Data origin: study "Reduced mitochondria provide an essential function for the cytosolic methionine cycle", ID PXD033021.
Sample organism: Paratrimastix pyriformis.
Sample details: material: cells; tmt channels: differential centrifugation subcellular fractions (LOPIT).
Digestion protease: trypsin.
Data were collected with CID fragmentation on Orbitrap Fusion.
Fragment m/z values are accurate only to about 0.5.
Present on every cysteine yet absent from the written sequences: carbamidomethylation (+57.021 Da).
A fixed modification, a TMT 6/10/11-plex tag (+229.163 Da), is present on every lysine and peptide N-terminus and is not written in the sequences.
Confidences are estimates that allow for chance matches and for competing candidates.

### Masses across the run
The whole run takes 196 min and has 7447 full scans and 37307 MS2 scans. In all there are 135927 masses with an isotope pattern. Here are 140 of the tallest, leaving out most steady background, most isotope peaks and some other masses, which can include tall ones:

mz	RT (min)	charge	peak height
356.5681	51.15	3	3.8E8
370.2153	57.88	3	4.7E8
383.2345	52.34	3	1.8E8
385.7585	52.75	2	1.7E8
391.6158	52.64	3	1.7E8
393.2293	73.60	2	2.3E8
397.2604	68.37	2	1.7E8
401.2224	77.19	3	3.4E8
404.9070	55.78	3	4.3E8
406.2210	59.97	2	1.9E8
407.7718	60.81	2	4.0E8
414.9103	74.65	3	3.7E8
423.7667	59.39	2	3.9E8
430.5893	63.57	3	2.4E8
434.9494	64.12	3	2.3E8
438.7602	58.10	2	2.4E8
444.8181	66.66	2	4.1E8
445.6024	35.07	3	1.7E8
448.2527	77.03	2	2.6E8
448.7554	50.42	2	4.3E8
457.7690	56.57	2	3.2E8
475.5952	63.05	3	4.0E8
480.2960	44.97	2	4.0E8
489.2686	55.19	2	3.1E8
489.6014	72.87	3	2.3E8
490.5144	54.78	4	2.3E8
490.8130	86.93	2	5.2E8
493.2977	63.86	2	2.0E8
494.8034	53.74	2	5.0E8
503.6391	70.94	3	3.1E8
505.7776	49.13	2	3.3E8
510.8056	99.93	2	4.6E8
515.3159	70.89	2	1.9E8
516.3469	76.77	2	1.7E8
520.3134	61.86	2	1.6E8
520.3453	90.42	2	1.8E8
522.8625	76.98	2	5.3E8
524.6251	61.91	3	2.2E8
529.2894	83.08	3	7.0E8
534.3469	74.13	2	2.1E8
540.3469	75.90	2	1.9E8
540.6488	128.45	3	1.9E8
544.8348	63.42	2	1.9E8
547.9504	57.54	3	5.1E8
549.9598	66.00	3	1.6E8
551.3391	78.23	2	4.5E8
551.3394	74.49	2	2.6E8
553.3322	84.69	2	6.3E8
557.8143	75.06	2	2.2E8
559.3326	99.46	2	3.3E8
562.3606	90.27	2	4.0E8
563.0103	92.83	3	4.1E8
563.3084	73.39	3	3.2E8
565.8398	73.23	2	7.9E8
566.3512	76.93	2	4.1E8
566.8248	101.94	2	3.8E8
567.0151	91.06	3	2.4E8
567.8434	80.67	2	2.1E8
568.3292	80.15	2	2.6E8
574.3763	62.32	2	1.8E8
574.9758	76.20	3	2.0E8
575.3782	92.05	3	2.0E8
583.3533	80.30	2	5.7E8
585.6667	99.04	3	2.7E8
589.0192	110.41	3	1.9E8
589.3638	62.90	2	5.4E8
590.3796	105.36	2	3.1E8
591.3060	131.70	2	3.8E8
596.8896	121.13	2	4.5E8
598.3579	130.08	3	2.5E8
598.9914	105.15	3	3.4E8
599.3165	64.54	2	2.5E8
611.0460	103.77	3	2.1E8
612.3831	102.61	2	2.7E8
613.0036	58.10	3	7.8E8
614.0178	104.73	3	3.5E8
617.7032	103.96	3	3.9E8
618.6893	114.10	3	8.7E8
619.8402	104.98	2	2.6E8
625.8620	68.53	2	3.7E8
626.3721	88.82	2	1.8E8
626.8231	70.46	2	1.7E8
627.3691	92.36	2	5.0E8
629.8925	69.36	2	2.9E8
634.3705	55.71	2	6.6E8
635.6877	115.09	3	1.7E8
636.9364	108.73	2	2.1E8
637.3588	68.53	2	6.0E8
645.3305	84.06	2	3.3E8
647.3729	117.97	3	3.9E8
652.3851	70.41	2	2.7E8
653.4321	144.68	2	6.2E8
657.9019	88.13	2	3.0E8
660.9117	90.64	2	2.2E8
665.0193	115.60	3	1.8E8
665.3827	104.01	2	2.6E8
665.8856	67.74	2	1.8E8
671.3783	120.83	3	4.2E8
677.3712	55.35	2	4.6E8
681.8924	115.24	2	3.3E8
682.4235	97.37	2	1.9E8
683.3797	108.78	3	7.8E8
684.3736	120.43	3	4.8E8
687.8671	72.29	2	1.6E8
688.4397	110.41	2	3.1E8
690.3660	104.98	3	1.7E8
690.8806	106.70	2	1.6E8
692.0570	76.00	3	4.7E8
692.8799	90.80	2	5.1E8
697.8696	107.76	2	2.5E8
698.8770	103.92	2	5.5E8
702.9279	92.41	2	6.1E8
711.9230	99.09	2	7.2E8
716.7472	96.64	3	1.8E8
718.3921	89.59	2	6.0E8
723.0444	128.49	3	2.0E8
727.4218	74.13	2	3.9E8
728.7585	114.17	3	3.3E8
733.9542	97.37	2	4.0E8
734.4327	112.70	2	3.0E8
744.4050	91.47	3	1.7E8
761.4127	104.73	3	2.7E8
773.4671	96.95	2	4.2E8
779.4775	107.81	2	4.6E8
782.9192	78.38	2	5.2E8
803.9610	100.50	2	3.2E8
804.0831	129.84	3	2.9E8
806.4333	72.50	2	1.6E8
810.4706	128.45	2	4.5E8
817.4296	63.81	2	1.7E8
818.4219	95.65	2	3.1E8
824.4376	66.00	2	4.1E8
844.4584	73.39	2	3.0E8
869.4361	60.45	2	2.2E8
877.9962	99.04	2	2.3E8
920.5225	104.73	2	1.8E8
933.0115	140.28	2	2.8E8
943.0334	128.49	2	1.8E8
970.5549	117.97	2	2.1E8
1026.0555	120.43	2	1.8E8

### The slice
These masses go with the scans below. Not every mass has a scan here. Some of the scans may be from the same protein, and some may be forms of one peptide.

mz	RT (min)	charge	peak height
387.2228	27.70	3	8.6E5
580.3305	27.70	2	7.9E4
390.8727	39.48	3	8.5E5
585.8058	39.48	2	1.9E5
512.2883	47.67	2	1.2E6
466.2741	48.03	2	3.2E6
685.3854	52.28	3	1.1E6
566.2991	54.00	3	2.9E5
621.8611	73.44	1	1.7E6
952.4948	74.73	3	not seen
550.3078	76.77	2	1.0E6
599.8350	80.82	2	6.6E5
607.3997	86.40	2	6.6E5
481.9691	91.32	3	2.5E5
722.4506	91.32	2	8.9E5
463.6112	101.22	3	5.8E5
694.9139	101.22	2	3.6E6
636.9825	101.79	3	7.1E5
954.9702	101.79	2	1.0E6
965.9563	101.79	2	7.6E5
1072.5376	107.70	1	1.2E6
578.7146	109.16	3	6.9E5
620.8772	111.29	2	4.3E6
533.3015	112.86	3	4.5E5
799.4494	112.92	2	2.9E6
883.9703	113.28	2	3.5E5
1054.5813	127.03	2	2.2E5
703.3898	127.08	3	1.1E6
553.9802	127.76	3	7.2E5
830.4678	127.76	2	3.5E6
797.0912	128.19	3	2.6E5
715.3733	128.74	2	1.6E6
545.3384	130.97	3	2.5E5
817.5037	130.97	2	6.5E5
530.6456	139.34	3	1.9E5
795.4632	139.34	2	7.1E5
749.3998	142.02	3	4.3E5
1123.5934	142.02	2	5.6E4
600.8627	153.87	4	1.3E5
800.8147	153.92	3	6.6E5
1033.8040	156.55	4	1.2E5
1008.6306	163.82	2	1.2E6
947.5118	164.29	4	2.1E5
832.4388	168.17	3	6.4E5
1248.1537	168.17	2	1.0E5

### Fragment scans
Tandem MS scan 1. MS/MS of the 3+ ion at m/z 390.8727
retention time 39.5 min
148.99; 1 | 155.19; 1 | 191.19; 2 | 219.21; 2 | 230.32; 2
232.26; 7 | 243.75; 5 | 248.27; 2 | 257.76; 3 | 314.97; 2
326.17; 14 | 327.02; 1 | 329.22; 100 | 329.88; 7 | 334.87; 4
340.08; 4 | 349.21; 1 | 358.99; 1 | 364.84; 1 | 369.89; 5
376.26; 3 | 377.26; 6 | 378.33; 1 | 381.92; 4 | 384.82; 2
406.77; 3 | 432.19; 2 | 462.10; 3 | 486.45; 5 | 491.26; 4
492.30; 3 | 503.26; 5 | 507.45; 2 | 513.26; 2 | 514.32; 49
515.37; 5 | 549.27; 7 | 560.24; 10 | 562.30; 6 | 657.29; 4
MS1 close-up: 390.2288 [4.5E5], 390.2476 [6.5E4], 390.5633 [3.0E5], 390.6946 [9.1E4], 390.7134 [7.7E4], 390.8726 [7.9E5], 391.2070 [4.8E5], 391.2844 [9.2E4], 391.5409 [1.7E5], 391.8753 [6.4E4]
Top hit: FHPGACPR - highly likely
Identified fragments:
b4-H2O++ or b4-NH3++: 326.17
y6++: 329.22
b4++: 334.87
b1: 377.26
b1 isotope: 378.33
y3: 432.19
y4: 503.26
b2: 514.32
b2 isotope: 515.37
y5: 560.24
y6: 657.29

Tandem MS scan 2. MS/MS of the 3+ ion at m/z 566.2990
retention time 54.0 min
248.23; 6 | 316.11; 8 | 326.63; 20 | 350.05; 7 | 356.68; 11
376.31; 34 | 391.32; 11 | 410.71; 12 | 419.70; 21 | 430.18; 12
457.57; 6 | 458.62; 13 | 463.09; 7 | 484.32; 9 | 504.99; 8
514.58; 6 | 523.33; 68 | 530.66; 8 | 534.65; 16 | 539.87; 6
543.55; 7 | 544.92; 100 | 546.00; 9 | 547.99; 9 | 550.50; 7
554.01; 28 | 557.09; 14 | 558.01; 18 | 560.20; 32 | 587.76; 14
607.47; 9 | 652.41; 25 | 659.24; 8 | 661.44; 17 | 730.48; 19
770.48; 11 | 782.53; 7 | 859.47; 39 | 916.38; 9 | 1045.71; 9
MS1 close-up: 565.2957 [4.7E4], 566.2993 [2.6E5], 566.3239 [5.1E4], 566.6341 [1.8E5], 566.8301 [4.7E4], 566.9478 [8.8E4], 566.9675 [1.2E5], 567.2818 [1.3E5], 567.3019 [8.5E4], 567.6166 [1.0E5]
Top hit: QVTTAEGEEM(+15.99)K - almost certain
Identified fragments:
y3++: 326.63
b5-H2O++: 356.68
y1: 376.31
y4++: 391.32
y5-H2O++: 410.71
y5++: 419.70
b6++: 430.18
b7++: 458.62
y6++: 484.32
y2: 523.33
p-H2O+++: 560.20
b9++: 587.76
y3: 652.41
b10++ or y10-H2O++: 661.44
b5: 730.48
b6: 859.47
b7: 916.38
b8: 1045.71

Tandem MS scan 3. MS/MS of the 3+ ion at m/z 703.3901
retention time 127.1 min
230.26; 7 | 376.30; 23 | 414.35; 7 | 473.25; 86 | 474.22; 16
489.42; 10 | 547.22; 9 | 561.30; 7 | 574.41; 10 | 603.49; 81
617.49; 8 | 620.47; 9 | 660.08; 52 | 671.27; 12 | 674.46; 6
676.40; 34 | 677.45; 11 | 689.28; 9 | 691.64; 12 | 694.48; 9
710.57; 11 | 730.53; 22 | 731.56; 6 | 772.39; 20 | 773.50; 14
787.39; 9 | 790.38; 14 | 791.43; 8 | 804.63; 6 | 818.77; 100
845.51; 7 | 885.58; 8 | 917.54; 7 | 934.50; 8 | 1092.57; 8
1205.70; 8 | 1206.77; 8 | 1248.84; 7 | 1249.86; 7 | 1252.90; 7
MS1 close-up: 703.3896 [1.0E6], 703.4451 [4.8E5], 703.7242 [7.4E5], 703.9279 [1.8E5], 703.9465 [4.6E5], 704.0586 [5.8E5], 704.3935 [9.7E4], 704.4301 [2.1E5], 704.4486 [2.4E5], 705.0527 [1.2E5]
Top hit: ELEFTENIITDTPK - almost certain
Identified fragments:
y1: 376.30
y2: 473.25
y2 isotope: 474.22
b7++: 547.22
y3: 574.41
b8++: 603.49
b9++: 660.08
y4-H2O: 671.27
y4: 689.28
b10++: 710.57
y5-H2O: 772.39
y5: 790.38
y5 isotope: 791.43
y12++ or b12++: 818.77
y6-H2O: 885.58
b7: 1092.57
b8: 1205.70

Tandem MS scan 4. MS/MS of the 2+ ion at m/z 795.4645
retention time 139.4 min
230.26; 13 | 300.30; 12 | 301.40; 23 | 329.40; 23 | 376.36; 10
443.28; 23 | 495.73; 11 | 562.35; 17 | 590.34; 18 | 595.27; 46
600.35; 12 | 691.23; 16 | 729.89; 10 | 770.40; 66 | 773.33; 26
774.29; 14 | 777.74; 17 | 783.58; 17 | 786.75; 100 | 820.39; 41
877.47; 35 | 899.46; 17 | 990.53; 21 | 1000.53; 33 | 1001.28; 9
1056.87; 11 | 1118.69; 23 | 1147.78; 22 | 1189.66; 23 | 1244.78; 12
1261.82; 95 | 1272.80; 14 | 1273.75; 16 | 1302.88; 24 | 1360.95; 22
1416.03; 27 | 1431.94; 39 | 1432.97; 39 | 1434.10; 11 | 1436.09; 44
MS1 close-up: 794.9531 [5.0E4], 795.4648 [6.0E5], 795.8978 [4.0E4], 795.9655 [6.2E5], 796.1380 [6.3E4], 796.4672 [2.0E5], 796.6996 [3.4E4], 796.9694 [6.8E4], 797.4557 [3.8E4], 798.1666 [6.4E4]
Top hit: VNFTEGLQAILR - almost certain
Identified fragments:
a1: 301.40
b1: 329.40
b2: 443.28
a3: 562.35
b3: 590.34
y5: 600.35
b4: 691.23
y7: 770.40
p-H2O++: 786.75
b5: 820.39
b6: 877.47
y8: 899.46
b7: 990.53
y9: 1000.53
b8: 1118.69
y10: 1147.78
b9: 1189.66
y11-NH3: 1244.78
y11: 1261.82
b10: 1302.88
b11: 1416.03

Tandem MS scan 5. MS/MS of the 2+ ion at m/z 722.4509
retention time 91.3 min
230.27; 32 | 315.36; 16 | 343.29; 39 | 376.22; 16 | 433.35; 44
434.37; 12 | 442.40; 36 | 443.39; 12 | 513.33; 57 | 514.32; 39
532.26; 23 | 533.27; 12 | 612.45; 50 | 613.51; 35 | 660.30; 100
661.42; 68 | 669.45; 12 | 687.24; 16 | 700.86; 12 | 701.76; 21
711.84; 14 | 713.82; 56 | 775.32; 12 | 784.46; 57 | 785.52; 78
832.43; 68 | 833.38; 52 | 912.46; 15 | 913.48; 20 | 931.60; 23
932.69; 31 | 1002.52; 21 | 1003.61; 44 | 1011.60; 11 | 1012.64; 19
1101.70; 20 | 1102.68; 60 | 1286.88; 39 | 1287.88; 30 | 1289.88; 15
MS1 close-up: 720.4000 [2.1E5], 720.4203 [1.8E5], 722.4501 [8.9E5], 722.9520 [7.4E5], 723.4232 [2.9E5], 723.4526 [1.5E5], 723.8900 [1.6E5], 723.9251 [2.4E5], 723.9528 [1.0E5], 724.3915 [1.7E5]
Top hit: IVAVGDGAVGK - almost certain
Identified fragments:
a1: 315.36
b1: 343.29
y1: 376.22
y2: 433.35
y2 isotope: 434.37
b2: 442.40
b2 isotope: 443.39
b3: 513.33
y3: 532.26
b4: 612.45
y5: 660.30
b5: 669.45
p-H2O++: 713.82
y6: 775.32
b6: 784.46
y7: 832.43
b8: 912.46
y8-H2O: 913.48
y8: 931.60
y9: 1002.52
b9: 1011.60
y10: 1101.70

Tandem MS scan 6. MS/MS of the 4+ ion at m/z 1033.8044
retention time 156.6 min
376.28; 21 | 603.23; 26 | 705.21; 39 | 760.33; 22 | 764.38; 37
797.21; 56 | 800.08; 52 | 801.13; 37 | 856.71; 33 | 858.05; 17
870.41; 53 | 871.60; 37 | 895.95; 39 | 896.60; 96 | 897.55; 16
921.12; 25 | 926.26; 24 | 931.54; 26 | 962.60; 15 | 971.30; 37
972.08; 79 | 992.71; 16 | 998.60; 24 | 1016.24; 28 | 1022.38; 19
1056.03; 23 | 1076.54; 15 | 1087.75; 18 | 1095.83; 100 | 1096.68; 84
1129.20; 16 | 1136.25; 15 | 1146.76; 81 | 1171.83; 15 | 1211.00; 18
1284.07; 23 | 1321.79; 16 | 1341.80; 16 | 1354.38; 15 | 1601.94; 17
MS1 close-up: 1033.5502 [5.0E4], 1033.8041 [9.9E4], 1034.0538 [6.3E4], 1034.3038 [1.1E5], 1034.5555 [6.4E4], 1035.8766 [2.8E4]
Top hit: SLAGSDPTALAQWALETPACAPTPSPSPSVAPAVVQK at M+1 - highly likely
Identified fragments:
y1: 376.28
y3: 603.23
y12++: 705.21
b6: 760.33
b13++: 764.38
y14++: 797.21
b14++: 800.08
y6: 870.41
y6 isotope: 871.60
y16++: 895.95
b16++: 921.12
y17++: 931.54
b19++: 1056.03
y20++: 1095.83
b12: 1341.80

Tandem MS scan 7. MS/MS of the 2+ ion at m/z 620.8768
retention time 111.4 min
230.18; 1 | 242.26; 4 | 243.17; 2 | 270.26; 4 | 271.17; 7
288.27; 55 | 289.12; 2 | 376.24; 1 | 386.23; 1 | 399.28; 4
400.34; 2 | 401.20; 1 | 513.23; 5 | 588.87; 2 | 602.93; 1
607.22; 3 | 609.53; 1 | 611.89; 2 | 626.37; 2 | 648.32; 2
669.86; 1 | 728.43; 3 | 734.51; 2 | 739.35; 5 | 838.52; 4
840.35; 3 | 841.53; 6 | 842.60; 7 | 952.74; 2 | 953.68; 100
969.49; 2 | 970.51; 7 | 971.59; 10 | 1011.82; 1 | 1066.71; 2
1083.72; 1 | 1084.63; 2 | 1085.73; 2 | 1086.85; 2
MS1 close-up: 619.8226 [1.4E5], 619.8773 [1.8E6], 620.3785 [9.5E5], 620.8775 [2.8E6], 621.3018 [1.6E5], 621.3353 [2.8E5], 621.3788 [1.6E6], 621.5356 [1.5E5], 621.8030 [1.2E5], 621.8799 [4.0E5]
Top hit: GPELLVDLR - almost certain
Identified fragments:
y2-H2O: 270.26
y2-NH3: 271.17
y2: 288.27
b3: 513.23
p-H2O++: 611.89
y6: 728.43
b5: 739.35
b6: 838.52
y7-NH3: 840.35
b7: 953.68
b8: 1066.71

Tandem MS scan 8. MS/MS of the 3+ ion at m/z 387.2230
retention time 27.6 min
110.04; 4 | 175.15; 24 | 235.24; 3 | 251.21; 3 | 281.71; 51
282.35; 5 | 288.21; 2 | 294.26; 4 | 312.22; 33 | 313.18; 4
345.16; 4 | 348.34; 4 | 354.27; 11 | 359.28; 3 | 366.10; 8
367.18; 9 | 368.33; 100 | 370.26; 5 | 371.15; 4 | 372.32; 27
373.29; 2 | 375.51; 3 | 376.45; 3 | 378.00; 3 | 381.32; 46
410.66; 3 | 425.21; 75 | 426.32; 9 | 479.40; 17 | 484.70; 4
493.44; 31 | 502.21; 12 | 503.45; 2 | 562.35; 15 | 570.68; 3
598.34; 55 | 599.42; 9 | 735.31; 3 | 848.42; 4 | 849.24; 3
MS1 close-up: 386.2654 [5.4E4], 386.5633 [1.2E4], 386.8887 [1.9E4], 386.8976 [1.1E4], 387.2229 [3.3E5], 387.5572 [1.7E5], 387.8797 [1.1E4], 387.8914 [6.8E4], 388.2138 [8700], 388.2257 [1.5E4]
Top hit: AAPEHLHR - almost certain
Identified fragments:
Imm-H: 110.04
y1: 175.15
y4++: 281.71
y2-H2O: 294.26
y2: 312.22
b2-H2O: 354.27
b5-H2O++: 359.28
b5++: 368.33
b2: 372.32
b2 isotope: 373.29
p-H2O+++: 381.32
y3: 425.21
y3 isotope: 426.32
b7++: 493.44
y4: 562.35
b4: 598.34
b4 isotope: 599.42
b5: 735.31
b6: 848.42

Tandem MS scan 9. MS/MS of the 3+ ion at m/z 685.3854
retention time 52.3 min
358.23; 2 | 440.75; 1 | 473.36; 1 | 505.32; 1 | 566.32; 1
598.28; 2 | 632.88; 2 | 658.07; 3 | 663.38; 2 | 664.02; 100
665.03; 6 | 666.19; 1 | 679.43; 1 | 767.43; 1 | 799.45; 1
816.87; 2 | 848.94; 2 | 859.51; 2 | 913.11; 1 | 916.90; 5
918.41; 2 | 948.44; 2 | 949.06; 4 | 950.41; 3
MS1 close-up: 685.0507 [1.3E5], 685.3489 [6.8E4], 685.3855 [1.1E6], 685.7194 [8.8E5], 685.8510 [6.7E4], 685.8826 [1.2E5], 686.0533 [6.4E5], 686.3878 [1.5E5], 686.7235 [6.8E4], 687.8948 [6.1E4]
Top hit: QVTTAEGEEM(+15.99)KK - highly likely
Identified fragments:
y6++: 598.28
y11++: 848.94
b6: 859.51

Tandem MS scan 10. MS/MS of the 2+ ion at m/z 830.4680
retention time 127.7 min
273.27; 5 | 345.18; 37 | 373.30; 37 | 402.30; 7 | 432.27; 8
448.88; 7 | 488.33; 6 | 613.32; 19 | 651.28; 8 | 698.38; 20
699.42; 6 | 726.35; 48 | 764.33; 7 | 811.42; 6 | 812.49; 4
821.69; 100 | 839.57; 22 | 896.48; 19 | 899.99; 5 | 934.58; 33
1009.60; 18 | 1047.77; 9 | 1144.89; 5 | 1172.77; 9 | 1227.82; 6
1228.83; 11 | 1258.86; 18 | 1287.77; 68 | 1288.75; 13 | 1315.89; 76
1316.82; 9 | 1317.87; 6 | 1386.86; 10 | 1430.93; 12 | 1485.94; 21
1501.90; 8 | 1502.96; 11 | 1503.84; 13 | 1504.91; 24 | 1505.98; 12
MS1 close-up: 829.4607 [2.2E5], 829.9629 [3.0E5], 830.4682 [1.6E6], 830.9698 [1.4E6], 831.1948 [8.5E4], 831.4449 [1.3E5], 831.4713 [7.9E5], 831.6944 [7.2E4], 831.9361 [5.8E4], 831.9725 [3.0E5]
Top hit: DGPNIIGLYDVVR - almost certain
Identified fragments:
b1: 345.18
y3: 373.30
b2: 402.30
y4: 488.33
b4: 613.32
y5: 651.28
a5: 698.38
b5: 726.35
y6: 764.33
b6: 839.57
b7: 896.48
y8: 934.58
b8: 1009.60
y9: 1047.77
b9: 1172.77
y11: 1258.86
b10: 1287.77
b10 isotope: 1288.75
y12: 1315.89
y12 isotope: 1316.82
b11: 1386.86
b12: 1485.94

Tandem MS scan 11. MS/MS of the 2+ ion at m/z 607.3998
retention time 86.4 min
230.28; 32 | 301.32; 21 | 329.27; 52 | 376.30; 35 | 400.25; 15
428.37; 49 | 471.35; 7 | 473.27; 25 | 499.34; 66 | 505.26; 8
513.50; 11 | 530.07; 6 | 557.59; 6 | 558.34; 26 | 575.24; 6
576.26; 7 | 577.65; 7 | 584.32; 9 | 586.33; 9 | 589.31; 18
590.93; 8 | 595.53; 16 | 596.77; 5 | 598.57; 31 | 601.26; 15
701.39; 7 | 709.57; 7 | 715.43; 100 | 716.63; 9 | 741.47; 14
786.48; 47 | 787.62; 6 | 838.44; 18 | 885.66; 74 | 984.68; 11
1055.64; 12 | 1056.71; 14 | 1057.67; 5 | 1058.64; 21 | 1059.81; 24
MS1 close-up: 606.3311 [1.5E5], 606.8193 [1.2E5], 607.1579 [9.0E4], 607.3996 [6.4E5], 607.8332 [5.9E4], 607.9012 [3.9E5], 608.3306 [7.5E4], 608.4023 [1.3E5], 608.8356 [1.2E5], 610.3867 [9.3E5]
Top hit: VALVEPK - more likely than not
Identified fragments:
a1: 301.32
b1: 329.27
y1: 376.30
b2: 400.25
y2: 473.27
b3: 513.50
y3-H2O: 584.32
p-H2O++: 598.57
y4: 701.39
b5: 741.47
b6: 838.44
y6: 885.66

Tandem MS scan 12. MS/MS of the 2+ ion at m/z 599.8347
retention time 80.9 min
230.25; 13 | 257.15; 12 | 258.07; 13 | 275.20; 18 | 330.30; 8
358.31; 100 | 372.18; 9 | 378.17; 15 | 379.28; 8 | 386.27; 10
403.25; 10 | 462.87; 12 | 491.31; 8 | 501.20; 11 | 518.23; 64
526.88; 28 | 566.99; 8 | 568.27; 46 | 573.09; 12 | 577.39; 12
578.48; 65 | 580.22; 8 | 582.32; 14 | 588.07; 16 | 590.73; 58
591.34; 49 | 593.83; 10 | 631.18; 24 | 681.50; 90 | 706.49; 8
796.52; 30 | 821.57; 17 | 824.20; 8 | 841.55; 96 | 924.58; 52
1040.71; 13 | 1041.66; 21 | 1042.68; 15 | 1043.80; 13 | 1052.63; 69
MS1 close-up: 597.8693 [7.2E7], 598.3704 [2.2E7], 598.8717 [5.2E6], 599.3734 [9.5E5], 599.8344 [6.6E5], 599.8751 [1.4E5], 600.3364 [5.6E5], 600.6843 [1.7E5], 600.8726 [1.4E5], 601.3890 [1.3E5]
Top hit: QPLLDQQQ - almost certain
Identified fragments:
y2-H2O: 257.15
y2-NH3: 258.07
y2: 275.20
a1: 330.30
b1: 358.31
y3-NH3: 386.27
y3: 403.25
y4-NH3: 501.20
y4: 518.23
b3: 568.27
p-H2O++: 590.73
b4: 681.50
b5: 796.52
y7: 841.55
b6: 924.58
b7: 1052.63

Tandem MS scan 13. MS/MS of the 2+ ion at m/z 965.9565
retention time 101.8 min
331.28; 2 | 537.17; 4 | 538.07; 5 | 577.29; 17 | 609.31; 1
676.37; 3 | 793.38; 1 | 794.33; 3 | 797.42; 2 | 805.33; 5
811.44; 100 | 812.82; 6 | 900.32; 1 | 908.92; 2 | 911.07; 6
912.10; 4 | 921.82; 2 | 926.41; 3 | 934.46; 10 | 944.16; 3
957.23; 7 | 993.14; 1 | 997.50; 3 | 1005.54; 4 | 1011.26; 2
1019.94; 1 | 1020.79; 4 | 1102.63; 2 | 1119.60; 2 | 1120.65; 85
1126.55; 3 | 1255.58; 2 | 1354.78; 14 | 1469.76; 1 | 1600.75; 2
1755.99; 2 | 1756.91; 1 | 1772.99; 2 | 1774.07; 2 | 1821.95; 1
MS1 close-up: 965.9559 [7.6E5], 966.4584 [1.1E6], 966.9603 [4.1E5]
Top hit: TMDVEEADPVNYYR - almost certain
Identified fragments:
b1: 331.28
b3: 577.29
b4: 676.37
y6-H2O: 793.38
y6-NH3: 794.33
b5: 805.33
y6: 811.44
y7: 926.41
b6: 934.46
y8: 997.50
b7: 1005.54
b8-H2O: 1102.63
b8: 1120.65
y9: 1126.55
y10: 1255.58
y11: 1354.78

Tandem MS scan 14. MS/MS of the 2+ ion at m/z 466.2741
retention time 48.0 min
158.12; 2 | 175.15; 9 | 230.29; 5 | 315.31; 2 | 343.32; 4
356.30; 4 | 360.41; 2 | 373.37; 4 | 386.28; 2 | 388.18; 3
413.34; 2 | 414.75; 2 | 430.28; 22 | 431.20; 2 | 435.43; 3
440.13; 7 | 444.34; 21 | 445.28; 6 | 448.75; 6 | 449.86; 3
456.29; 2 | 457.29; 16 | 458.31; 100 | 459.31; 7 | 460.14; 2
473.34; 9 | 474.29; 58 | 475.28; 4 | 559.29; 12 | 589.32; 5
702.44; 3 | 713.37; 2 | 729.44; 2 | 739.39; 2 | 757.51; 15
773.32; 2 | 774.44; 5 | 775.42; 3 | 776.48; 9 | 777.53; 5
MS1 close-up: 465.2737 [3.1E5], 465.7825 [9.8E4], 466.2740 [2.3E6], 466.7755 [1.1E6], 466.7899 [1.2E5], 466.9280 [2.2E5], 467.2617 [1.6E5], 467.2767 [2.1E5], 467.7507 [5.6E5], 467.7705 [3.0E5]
Top hit: no reliable match

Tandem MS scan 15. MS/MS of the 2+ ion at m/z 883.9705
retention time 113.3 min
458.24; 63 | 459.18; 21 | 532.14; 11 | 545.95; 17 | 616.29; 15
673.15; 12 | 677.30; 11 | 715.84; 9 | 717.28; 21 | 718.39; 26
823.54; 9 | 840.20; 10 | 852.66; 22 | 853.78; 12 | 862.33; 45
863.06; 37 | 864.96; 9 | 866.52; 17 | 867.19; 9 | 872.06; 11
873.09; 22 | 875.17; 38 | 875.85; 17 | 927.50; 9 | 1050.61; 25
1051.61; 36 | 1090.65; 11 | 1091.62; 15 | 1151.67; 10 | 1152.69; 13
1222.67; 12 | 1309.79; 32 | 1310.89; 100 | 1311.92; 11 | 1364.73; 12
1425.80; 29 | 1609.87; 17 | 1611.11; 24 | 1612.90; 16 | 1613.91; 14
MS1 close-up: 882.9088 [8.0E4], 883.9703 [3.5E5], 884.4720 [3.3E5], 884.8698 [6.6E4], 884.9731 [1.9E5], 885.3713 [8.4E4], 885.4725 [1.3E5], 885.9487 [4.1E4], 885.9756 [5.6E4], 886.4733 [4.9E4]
Top hit: LDGTTPLYMAAATGR - highly likely
Identified fragments:
b2: 458.24
b2 isotope: 459.18
b4: 616.29
y7: 677.30
b5: 717.28
y8: 840.20
p-H2O++: 875.17
b7: 927.50
y10: 1050.61
b8: 1090.65
y11: 1151.67
y13: 1309.79

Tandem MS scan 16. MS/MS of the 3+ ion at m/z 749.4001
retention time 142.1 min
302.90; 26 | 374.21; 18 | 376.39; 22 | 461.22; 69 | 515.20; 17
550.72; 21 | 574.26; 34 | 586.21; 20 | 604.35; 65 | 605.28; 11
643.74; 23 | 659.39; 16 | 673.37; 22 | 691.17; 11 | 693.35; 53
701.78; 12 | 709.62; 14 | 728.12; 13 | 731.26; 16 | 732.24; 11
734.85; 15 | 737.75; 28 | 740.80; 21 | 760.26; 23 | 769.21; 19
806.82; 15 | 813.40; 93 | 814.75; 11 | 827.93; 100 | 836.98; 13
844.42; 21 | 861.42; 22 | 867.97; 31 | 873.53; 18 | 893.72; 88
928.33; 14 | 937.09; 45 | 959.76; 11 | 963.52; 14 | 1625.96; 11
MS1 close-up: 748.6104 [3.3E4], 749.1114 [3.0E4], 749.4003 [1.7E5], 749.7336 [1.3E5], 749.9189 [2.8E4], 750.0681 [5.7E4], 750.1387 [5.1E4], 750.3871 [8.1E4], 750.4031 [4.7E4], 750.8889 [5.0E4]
Top hit: SADDLLGQAADVTSVLSAQR - almost certain
Identified fragments:
y3: 374.21
y4: 461.22
b8++: 515.20
b9++: 550.72
y5: 574.26
b10++: 586.21
b11++: 643.74
y6: 673.37
b12++: 693.35
y14++: 701.78
b5: 731.26
b13-H2O++: 734.85
y7: 760.26
y16++: 814.75
b15-H2O++: 827.93
b15++: 836.98
b6: 844.42
y8: 861.42
a7: 873.53
b16++: 893.72
b17++: 937.09
b18-H2O++: 963.52

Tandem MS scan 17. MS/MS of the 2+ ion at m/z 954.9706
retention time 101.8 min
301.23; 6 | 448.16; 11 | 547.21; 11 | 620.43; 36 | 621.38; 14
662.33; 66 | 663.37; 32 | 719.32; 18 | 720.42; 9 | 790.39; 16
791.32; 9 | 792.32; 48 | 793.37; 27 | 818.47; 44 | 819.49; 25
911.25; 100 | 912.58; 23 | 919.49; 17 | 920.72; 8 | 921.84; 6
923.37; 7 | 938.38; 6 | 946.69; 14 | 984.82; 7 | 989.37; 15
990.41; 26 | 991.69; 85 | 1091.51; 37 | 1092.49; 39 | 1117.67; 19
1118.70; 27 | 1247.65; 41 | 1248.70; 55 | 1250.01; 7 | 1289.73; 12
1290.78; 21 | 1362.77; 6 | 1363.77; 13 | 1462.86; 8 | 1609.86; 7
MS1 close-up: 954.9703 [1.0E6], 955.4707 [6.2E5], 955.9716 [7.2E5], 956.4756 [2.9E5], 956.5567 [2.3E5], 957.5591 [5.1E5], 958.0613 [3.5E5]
Top hit: AFVDGVPSDGDVTNMR - almost certain
Identified fragments:
b1: 301.23
b2: 448.16
b3: 547.21
y5: 620.43
y5 isotope: 621.38
b4: 662.33
b4 isotope: 663.37
b5: 719.32
b5 isotope: 720.42
a6: 790.39
y7: 792.32
y7 isotope: 793.37
b6: 818.47
b6 isotope: 819.49
y10: 1091.51
b9: 1117.67
y12: 1247.65
b11: 1289.73
y13: 1362.77

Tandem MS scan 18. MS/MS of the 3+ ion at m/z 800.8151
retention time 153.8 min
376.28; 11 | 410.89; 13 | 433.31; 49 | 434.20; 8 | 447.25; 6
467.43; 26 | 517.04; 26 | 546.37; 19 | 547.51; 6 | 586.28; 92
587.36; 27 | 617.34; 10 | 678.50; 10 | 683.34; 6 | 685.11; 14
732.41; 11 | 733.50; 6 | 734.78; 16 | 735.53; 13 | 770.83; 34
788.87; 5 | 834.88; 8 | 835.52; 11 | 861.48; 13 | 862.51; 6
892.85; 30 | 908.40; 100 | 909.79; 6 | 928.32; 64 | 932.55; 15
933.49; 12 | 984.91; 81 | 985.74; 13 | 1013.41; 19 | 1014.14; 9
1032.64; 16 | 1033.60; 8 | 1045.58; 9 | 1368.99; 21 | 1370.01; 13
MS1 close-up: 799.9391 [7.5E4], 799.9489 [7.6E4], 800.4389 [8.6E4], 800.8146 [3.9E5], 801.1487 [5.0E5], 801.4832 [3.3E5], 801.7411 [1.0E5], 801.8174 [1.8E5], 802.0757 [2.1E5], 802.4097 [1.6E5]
Top hit: GLADPHLVPLLLAEDAIGK - almost certain
Identified fragments:
y1: 376.28
b6++: 410.89
y2: 433.31
y2 isotope: 434.20
b7++: 467.43
b8++: 517.04
y3: 546.37
y3 isotope: 547.51
b4: 586.28
b4 isotope: 587.36
y4: 617.34
b11++: 678.50
b5: 683.34
y11++: 685.11
y5: 732.41
y5 isotope: 733.50
y12++ or b12++: 734.78
b13++: 770.83
b14++: 834.88
y6: 861.48
y6 isotope: 862.51
b15++: 892.85
y15++: 908.40
b16++: 928.32
y7: 932.55
b17++: 984.91
b18++: 1013.41
b8: 1032.64
b8 isotope: 1033.60
y8: 1045.58

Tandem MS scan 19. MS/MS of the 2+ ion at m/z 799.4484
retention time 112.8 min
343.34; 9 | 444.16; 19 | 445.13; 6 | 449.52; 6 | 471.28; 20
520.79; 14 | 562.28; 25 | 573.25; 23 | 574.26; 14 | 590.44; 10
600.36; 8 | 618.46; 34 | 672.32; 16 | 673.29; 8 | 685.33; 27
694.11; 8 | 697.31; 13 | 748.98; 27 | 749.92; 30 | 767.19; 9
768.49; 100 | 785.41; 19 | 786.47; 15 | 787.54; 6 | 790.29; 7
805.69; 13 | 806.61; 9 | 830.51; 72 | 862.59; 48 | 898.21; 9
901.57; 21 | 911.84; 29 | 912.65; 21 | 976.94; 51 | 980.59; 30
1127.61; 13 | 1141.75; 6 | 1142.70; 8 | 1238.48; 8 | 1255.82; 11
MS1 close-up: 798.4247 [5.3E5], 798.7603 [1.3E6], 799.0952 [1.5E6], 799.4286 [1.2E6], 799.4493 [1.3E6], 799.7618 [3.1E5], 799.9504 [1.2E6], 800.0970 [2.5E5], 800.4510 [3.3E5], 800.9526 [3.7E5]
Top hit: LQFPDAPPTIGGR - almost certain
Identified fragments:
b1: 343.34
b2: 471.28
a3: 590.44
b3: 618.46
y7: 697.31
y8: 768.49
b5: 830.51
b6: 901.57
y10: 980.59
y11: 1127.61
y12: 1255.82

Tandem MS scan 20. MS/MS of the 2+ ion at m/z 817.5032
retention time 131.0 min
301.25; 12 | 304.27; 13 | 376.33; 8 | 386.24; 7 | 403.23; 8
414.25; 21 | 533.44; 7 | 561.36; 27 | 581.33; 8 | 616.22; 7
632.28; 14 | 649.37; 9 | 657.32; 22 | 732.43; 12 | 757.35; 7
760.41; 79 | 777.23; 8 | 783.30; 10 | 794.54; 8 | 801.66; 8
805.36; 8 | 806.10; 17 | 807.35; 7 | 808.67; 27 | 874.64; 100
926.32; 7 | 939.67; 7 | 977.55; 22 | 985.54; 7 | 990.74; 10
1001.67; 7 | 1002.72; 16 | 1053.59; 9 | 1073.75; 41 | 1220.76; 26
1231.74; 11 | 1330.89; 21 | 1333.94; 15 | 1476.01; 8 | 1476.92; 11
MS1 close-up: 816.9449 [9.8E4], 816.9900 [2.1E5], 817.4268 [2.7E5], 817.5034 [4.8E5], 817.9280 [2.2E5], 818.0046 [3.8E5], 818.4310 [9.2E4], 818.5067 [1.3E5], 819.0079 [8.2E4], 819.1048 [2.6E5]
Top hit: ALFAQPPVPVLPR - almost certain
Identified fragments:
b1: 301.25
a2: 386.24
b2: 414.25
a3: 533.44
b3: 561.36
y5: 581.33
b4: 632.28
a5: 732.43
b5: 760.41
p-H2O++: 808.67
y8: 874.64
y9-NH3: 985.54
y9: 1002.72
b8: 1053.59
y10: 1073.75
y11: 1220.76
b10-H2O: 1231.74
y12: 1333.94

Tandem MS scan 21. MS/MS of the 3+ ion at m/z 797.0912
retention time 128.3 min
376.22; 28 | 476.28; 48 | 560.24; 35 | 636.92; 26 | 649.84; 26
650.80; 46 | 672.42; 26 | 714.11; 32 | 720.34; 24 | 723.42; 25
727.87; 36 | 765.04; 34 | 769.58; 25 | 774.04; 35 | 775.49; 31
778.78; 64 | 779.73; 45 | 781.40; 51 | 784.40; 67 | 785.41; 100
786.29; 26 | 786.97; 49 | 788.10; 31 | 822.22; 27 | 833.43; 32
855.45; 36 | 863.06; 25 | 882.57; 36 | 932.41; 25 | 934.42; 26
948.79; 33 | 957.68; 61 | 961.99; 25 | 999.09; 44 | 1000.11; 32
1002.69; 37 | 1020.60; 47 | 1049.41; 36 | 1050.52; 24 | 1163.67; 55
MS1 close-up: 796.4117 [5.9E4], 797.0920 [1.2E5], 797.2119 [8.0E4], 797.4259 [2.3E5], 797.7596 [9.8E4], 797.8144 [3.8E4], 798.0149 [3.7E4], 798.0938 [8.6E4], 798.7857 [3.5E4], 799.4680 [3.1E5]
Top hit: none found

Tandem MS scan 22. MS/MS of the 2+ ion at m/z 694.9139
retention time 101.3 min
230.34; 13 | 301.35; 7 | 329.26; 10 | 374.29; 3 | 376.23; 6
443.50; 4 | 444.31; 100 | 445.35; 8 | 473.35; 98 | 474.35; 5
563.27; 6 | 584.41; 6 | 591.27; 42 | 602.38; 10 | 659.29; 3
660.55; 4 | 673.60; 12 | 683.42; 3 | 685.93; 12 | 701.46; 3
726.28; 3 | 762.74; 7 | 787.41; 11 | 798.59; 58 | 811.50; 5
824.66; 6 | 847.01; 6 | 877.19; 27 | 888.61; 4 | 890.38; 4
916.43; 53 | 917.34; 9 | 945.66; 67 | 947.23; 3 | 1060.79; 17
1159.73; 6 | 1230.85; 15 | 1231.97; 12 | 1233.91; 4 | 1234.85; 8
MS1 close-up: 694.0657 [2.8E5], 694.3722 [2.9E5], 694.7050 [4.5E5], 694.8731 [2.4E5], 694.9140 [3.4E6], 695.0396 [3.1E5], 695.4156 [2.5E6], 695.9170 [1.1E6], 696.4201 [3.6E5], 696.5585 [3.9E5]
Top hit: VDFPVEPK - almost certain
Identified fragments:
a1: 301.35
b1: 329.26
y1: 376.23
b2: 444.31
b2 isotope: 445.35
y2: 473.35
y2 isotope: 474.35
a3: 563.27
y3-H2O: 584.41
b3: 591.27
y3: 602.38
a4: 660.55
y4-H2O: 683.42
p-H2O++: 685.93
y4: 701.46
b5: 787.41
y5: 798.59
a6: 888.61
b6: 916.43
b6 isotope: 917.34
y6: 945.66
y7: 1060.79

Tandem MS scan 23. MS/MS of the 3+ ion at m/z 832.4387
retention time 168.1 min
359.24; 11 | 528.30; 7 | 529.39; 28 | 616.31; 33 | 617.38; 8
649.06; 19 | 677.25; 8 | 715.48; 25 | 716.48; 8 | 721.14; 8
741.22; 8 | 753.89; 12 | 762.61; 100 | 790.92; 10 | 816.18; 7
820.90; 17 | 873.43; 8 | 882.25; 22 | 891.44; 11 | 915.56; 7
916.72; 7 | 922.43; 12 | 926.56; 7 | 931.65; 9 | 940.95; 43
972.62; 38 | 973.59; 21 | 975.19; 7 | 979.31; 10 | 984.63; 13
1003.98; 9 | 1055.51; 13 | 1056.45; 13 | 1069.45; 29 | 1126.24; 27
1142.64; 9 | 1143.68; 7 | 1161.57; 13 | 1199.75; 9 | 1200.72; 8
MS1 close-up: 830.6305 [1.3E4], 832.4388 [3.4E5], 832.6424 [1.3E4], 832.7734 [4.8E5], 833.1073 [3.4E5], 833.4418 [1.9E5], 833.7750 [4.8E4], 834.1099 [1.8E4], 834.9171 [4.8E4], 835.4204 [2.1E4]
Top hit: AEDFSFESGPNLGSLVSGLIAR - highly likely
Identified fragments:
y3: 359.24
y5: 529.39
y6: 616.31
y6 isotope: 617.38
y13++: 649.06
y14++: 677.25
y7: 715.48
y7 isotope: 716.48
y15++: 721.14
b12++: 762.61
b13++: 790.92
y9: 915.56
b6: 926.56
b16-H2O++: 931.65
b16++: 940.95
y10: 972.62
y10 isotope: 973.59
b17-H2O++: 975.19
b7: 1055.51
b19++: 1069.45
b8: 1142.64
b8 isotope: 1143.68
b21++: 1161.57
y12: 1199.75
y12 isotope: 1200.72

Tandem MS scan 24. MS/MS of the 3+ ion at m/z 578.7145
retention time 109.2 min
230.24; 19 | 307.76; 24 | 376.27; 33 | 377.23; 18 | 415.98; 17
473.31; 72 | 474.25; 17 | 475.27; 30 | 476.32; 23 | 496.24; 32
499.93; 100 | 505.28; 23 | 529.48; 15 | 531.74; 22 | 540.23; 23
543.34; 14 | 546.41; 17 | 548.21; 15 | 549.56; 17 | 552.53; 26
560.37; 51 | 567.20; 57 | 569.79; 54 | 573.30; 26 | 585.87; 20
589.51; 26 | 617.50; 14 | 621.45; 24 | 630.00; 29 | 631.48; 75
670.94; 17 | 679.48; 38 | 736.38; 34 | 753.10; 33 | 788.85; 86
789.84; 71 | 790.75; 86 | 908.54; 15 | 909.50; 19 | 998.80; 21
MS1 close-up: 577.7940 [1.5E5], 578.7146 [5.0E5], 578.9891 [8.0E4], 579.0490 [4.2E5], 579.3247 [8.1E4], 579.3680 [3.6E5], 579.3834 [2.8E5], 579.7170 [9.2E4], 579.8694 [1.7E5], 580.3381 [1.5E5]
Top hit: FVLFPAKPK - almost certain
Identified fragments:
y1: 376.27
y3++: 415.98
y2: 473.31
y2 isotope: 474.25
y5++: 499.93
b3: 589.51
y7++: 630.00
b7++: 631.48
b8-H2O++ or y8-NH3++: 670.94
y8++: 679.48
b4: 736.38
y5: 998.80

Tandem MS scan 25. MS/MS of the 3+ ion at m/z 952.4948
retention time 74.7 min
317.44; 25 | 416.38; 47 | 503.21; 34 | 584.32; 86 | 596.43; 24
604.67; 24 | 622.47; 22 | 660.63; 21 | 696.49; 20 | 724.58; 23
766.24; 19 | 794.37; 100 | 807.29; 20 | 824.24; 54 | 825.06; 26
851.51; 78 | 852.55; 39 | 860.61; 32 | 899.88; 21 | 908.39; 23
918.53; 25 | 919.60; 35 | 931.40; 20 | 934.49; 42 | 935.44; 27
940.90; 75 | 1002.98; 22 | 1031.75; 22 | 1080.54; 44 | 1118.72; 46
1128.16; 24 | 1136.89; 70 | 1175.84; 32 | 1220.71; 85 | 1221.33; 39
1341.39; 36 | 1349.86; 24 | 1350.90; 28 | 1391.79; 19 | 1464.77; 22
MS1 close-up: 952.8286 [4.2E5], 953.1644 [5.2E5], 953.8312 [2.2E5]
Top hit: SVPAPLGPGLGSEQQQQQQQQQHR - almost certain
Identified fragments:
b1: 317.44
b2: 416.38
b4: 584.32
y9++: 604.67
y5 or b13++: 696.49
b6: 794.37
y6-NH3: 807.29
y6: 824.24
y6 isotope: 825.06
b7: 851.51
b7 isotope: 852.55
y7-H2O: 934.49
y7-H2O isotope: 935.44
y17++: 1002.98
y18++: 1031.75
y8: 1080.54
b10: 1118.72
y20++: 1136.89
b11: 1175.84
y22++: 1220.71
b23++: 1341.39
b13: 1391.79
y11: 1464.77

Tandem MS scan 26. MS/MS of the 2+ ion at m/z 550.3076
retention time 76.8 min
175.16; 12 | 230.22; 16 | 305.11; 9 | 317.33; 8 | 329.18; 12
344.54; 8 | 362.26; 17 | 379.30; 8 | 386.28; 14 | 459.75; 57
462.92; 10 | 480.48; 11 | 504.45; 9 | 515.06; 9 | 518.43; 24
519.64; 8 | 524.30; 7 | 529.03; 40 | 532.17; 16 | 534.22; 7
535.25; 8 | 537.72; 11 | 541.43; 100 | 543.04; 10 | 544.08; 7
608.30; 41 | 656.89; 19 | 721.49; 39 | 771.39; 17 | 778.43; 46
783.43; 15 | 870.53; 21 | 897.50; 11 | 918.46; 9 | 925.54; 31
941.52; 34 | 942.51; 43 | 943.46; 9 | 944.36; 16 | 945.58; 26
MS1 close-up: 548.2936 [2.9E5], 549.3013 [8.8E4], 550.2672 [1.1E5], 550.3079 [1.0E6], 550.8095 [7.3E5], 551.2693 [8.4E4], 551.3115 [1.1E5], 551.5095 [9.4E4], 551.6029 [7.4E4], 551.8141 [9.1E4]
Top hit: SYQIGFR - about even; SYQLGFR - less likely
Mass alone cannot separate the I and L versions.
Identified fragments for the first candidate:
y1: 175.16
y2-NH3: 305.11
b1: 317.33
y3-NH3: 362.26
y3: 379.30
p-H2O++: 541.43
b3: 608.30
b4: 721.49
b5: 778.43
y6: 783.43
a6: 897.50
b6: 925.54

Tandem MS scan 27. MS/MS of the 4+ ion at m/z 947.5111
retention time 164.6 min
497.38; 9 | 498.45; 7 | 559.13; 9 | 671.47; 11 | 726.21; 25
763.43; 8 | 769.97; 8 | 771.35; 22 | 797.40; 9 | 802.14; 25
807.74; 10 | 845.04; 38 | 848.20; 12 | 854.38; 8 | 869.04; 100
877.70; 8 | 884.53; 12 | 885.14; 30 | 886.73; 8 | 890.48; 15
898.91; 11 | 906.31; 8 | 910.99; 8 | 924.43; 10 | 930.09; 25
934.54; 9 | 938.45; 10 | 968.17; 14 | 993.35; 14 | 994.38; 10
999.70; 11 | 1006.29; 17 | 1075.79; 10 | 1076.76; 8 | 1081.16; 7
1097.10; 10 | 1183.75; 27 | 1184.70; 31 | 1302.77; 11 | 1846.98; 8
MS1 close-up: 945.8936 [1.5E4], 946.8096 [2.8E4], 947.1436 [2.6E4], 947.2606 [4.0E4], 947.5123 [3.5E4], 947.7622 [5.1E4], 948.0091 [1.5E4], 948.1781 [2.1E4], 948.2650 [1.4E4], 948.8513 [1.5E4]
Top hit: no confident match

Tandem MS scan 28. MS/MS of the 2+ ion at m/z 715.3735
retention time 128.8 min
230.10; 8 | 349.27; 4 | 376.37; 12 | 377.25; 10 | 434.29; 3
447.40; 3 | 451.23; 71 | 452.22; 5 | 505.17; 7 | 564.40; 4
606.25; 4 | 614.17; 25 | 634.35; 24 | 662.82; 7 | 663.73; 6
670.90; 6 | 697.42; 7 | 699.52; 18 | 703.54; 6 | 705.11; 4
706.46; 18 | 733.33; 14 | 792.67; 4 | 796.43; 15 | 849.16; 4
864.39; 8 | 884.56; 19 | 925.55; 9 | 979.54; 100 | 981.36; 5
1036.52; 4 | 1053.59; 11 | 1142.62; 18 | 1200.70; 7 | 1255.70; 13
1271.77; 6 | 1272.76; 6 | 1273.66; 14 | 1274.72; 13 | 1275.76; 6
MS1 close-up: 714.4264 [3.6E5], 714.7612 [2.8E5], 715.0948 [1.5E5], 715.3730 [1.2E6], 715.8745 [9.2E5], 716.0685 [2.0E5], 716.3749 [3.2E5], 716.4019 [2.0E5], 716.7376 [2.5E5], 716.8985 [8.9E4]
Top hit: FQEVMDYLR - almost certain
Identified fragments:
y3-NH3: 434.29
y3: 451.23
y3 isotope: 452.22
b2: 505.17
a3: 606.25
b3: 634.35
y5: 697.42
p-H2O++: 706.46
b4: 733.33
y6: 796.43
b5: 864.39
y7: 925.55
b6: 979.54
y8-NH3: 1036.52
y8: 1053.59
b7: 1142.62
b8: 1255.70

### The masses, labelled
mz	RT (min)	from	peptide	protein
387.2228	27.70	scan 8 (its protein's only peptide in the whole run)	AAPEHLHR	GH3 auxin-responsive promoter-binding protein (A0ABQ8UL01) (rests on one peptide)
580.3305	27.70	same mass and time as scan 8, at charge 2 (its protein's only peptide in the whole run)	AAPEHLHR	GH3 auxin-responsive promoter-binding protein (A0ABQ8UL01) (rests on one peptide)
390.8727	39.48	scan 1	FHPGACPR	Aladin (A0ABQ8UN41)
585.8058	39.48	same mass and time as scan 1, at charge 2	FHPGACPR	Aladin (A0ABQ8UN41)
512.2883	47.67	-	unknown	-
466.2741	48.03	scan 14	unknown	-
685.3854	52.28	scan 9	QVTTAEGEEM(+15.99)KK	Rho-related protein racB (A0ABQ8UFD9)
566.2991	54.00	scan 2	QVTTAEGEEM(+15.99)K	Rho-related protein racB (A0ABQ8UFD9)
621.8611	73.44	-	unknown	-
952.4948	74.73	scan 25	SVPAPLGPGLGSEQQQQQQQQQHR	Aladin (A0ABQ8UN41)
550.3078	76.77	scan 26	SYQIGFR (I or L uncertain)	Uncharacterized protein (A0ABQ8ULM6)
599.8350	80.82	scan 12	QPLLDQQQ	THH1/TOM1/TOM3 domain-containing protein (A0ABQ8UTQ4)
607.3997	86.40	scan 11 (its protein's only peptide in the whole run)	VALVEPK (uncertain)	Regulator of telomere elongation helicase 1 (A0ABQ8UQ93), if the peptide is right (rests on one peptide)
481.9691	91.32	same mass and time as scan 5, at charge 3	IVAVGDGAVGK	Rho-related protein racB (A0ABQ8UFD9)
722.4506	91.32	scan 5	IVAVGDGAVGK	Rho-related protein racB (A0ABQ8UFD9)
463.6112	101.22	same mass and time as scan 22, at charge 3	VDFPVEPK	Aladin (A0ABQ8UN41)
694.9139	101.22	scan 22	VDFPVEPK	Aladin (A0ABQ8UN41)
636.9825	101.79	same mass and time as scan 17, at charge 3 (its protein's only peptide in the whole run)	AFVDGVPSDGDVTNMR	Inorganic polyphosphate/ATP-NAD kinase (A0ABQ8UPW6) (rests on one peptide)
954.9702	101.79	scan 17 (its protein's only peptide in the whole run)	AFVDGVPSDGDVTNMR	Inorganic polyphosphate/ATP-NAD kinase (A0ABQ8UPW6) (rests on one peptide)
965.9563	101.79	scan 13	TMDVEEADPVNYYR	Uncharacterized protein (A0ABQ8ULM6)
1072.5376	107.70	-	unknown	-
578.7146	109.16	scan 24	FVLFPAKPK	Rho-related protein racB (A0ABQ8UFD9)
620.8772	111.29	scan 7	GPELLVDLR	non-specific serine/threonine protein kinase (A0ABQ8UPF8)
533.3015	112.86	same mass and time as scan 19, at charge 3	LQFPDAPPTIGGR	Aladin (A0ABQ8UN41)
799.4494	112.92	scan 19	LQFPDAPPTIGGR	Aladin (A0ABQ8UN41)
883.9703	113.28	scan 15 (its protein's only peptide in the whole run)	LDGTTPLYMAAATGR	Ankyrin 2 (A0ABQ8UHL1) (rests on one peptide)
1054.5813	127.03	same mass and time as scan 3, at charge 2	ELEFTENIITDTPK	Protein farnesyltransferase/geranylgeranyltransferase type-1 subunit alpha (A0ABQ8UEK9)
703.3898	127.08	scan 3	ELEFTENIITDTPK	Protein farnesyltransferase/geranylgeranyltransferase type-1 subunit alpha (A0ABQ8UEK9)
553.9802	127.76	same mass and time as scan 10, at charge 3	DGPNIIGLYDVVR	non-specific serine/threonine protein kinase (A0ABQ8UPF8)
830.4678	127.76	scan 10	DGPNIIGLYDVVR	non-specific serine/threonine protein kinase (A0ABQ8UPF8)
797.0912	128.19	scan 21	unknown	-
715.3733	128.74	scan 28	FQEVMDYLR	Protein farnesyltransferase/geranylgeranyltransferase type-1 subunit alpha (A0ABQ8UEK9)
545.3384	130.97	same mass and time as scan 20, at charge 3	ALFAQPPVPVLPR	Aladin (A0ABQ8UN41)
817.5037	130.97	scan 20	ALFAQPPVPVLPR	Aladin (A0ABQ8UN41)
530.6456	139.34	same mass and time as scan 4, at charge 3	VNFTEGLQAILR	Uncharacterized protein (A0ABQ8ULM6)
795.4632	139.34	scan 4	VNFTEGLQAILR	Uncharacterized protein (A0ABQ8ULM6)
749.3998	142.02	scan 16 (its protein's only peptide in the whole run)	SADDLLGQAADVTSVLSAQR	UV-damage endonuclease (A0ABQ8UQX1) (rests on one peptide)
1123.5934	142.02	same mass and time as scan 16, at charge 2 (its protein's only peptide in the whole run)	SADDLLGQAADVTSVLSAQR	UV-damage endonuclease (A0ABQ8UQX1) (rests on one peptide)
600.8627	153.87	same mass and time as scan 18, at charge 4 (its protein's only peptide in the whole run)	GLADPHLVPLLLAEDAIGK	Processing peptidase alpha subunit (A0ABQ8UBV4) (rests on one peptide)
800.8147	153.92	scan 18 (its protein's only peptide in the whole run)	GLADPHLVPLLLAEDAIGK	Processing peptidase alpha subunit (A0ABQ8UBV4) (rests on one peptide)
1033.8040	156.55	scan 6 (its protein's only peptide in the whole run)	SLAGSDPTALAQWALETPACAPTPSPSPSVAPAVVQK at M+1	GH3 auxin-responsive promoter-binding protein (A0ABQ8UL01) (rests on one peptide)
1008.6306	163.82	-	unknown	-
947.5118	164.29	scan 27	unknown	-
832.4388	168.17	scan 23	AEDFSFESGPNLGSLVSGLIAR	FAD-binding protein (A0ABQ8UIF5)
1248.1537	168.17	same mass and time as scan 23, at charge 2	AEDFSFESGPNLGSLVSGLIAR	FAD-binding protein (A0ABQ8UIF5)

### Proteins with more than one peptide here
- Scans 1, 19, 20, 22 and 25: 5 peptides of Aladin (PAPYR_3242, A0ABQ8UN41). These scans cover residues 55-62, 336-348, 669-681, 713-736 and 771-778 of its 801 residues.
- Scans 2, 5, 9 and 24: 4 peptides of Rho-related protein racB (PAPYR_7074, A0ABQ8UFD9). These scans cover residues 9-19, 126-137 and 166-174 of its 181 residues.
- Scans 3 and 28: 2 peptides of Protein farnesyltransferase/geranylgeranyltransferase type-1 subunit alpha (PAPYR_7841, A0ABQ8UEK9). These scans cover residues 187-195 and 242-255 of its 473 residues.
- Scans 4, 13 and 26: 3 peptides of Uncharacterized protein (PAPYR_3816, A0ABQ8ULM6). These scans cover residues 89-107 and 223-236 of its 301 residues.
- Scans 6 and 8: 2 peptides of GH3 auxin-responsive promoter-binding protein (PAPYR_4907, A0ABQ8UL01). These scans cover residues 311-318 and 1048-1084 of its 1085 residues.
- Scans 7 and 10: 2 peptides of non-specific serine/threonine protein kinase (PAPYR_4333, A0ABQ8UPF8). These scans cover residues 107-119 and 216-224 of its 420 residues.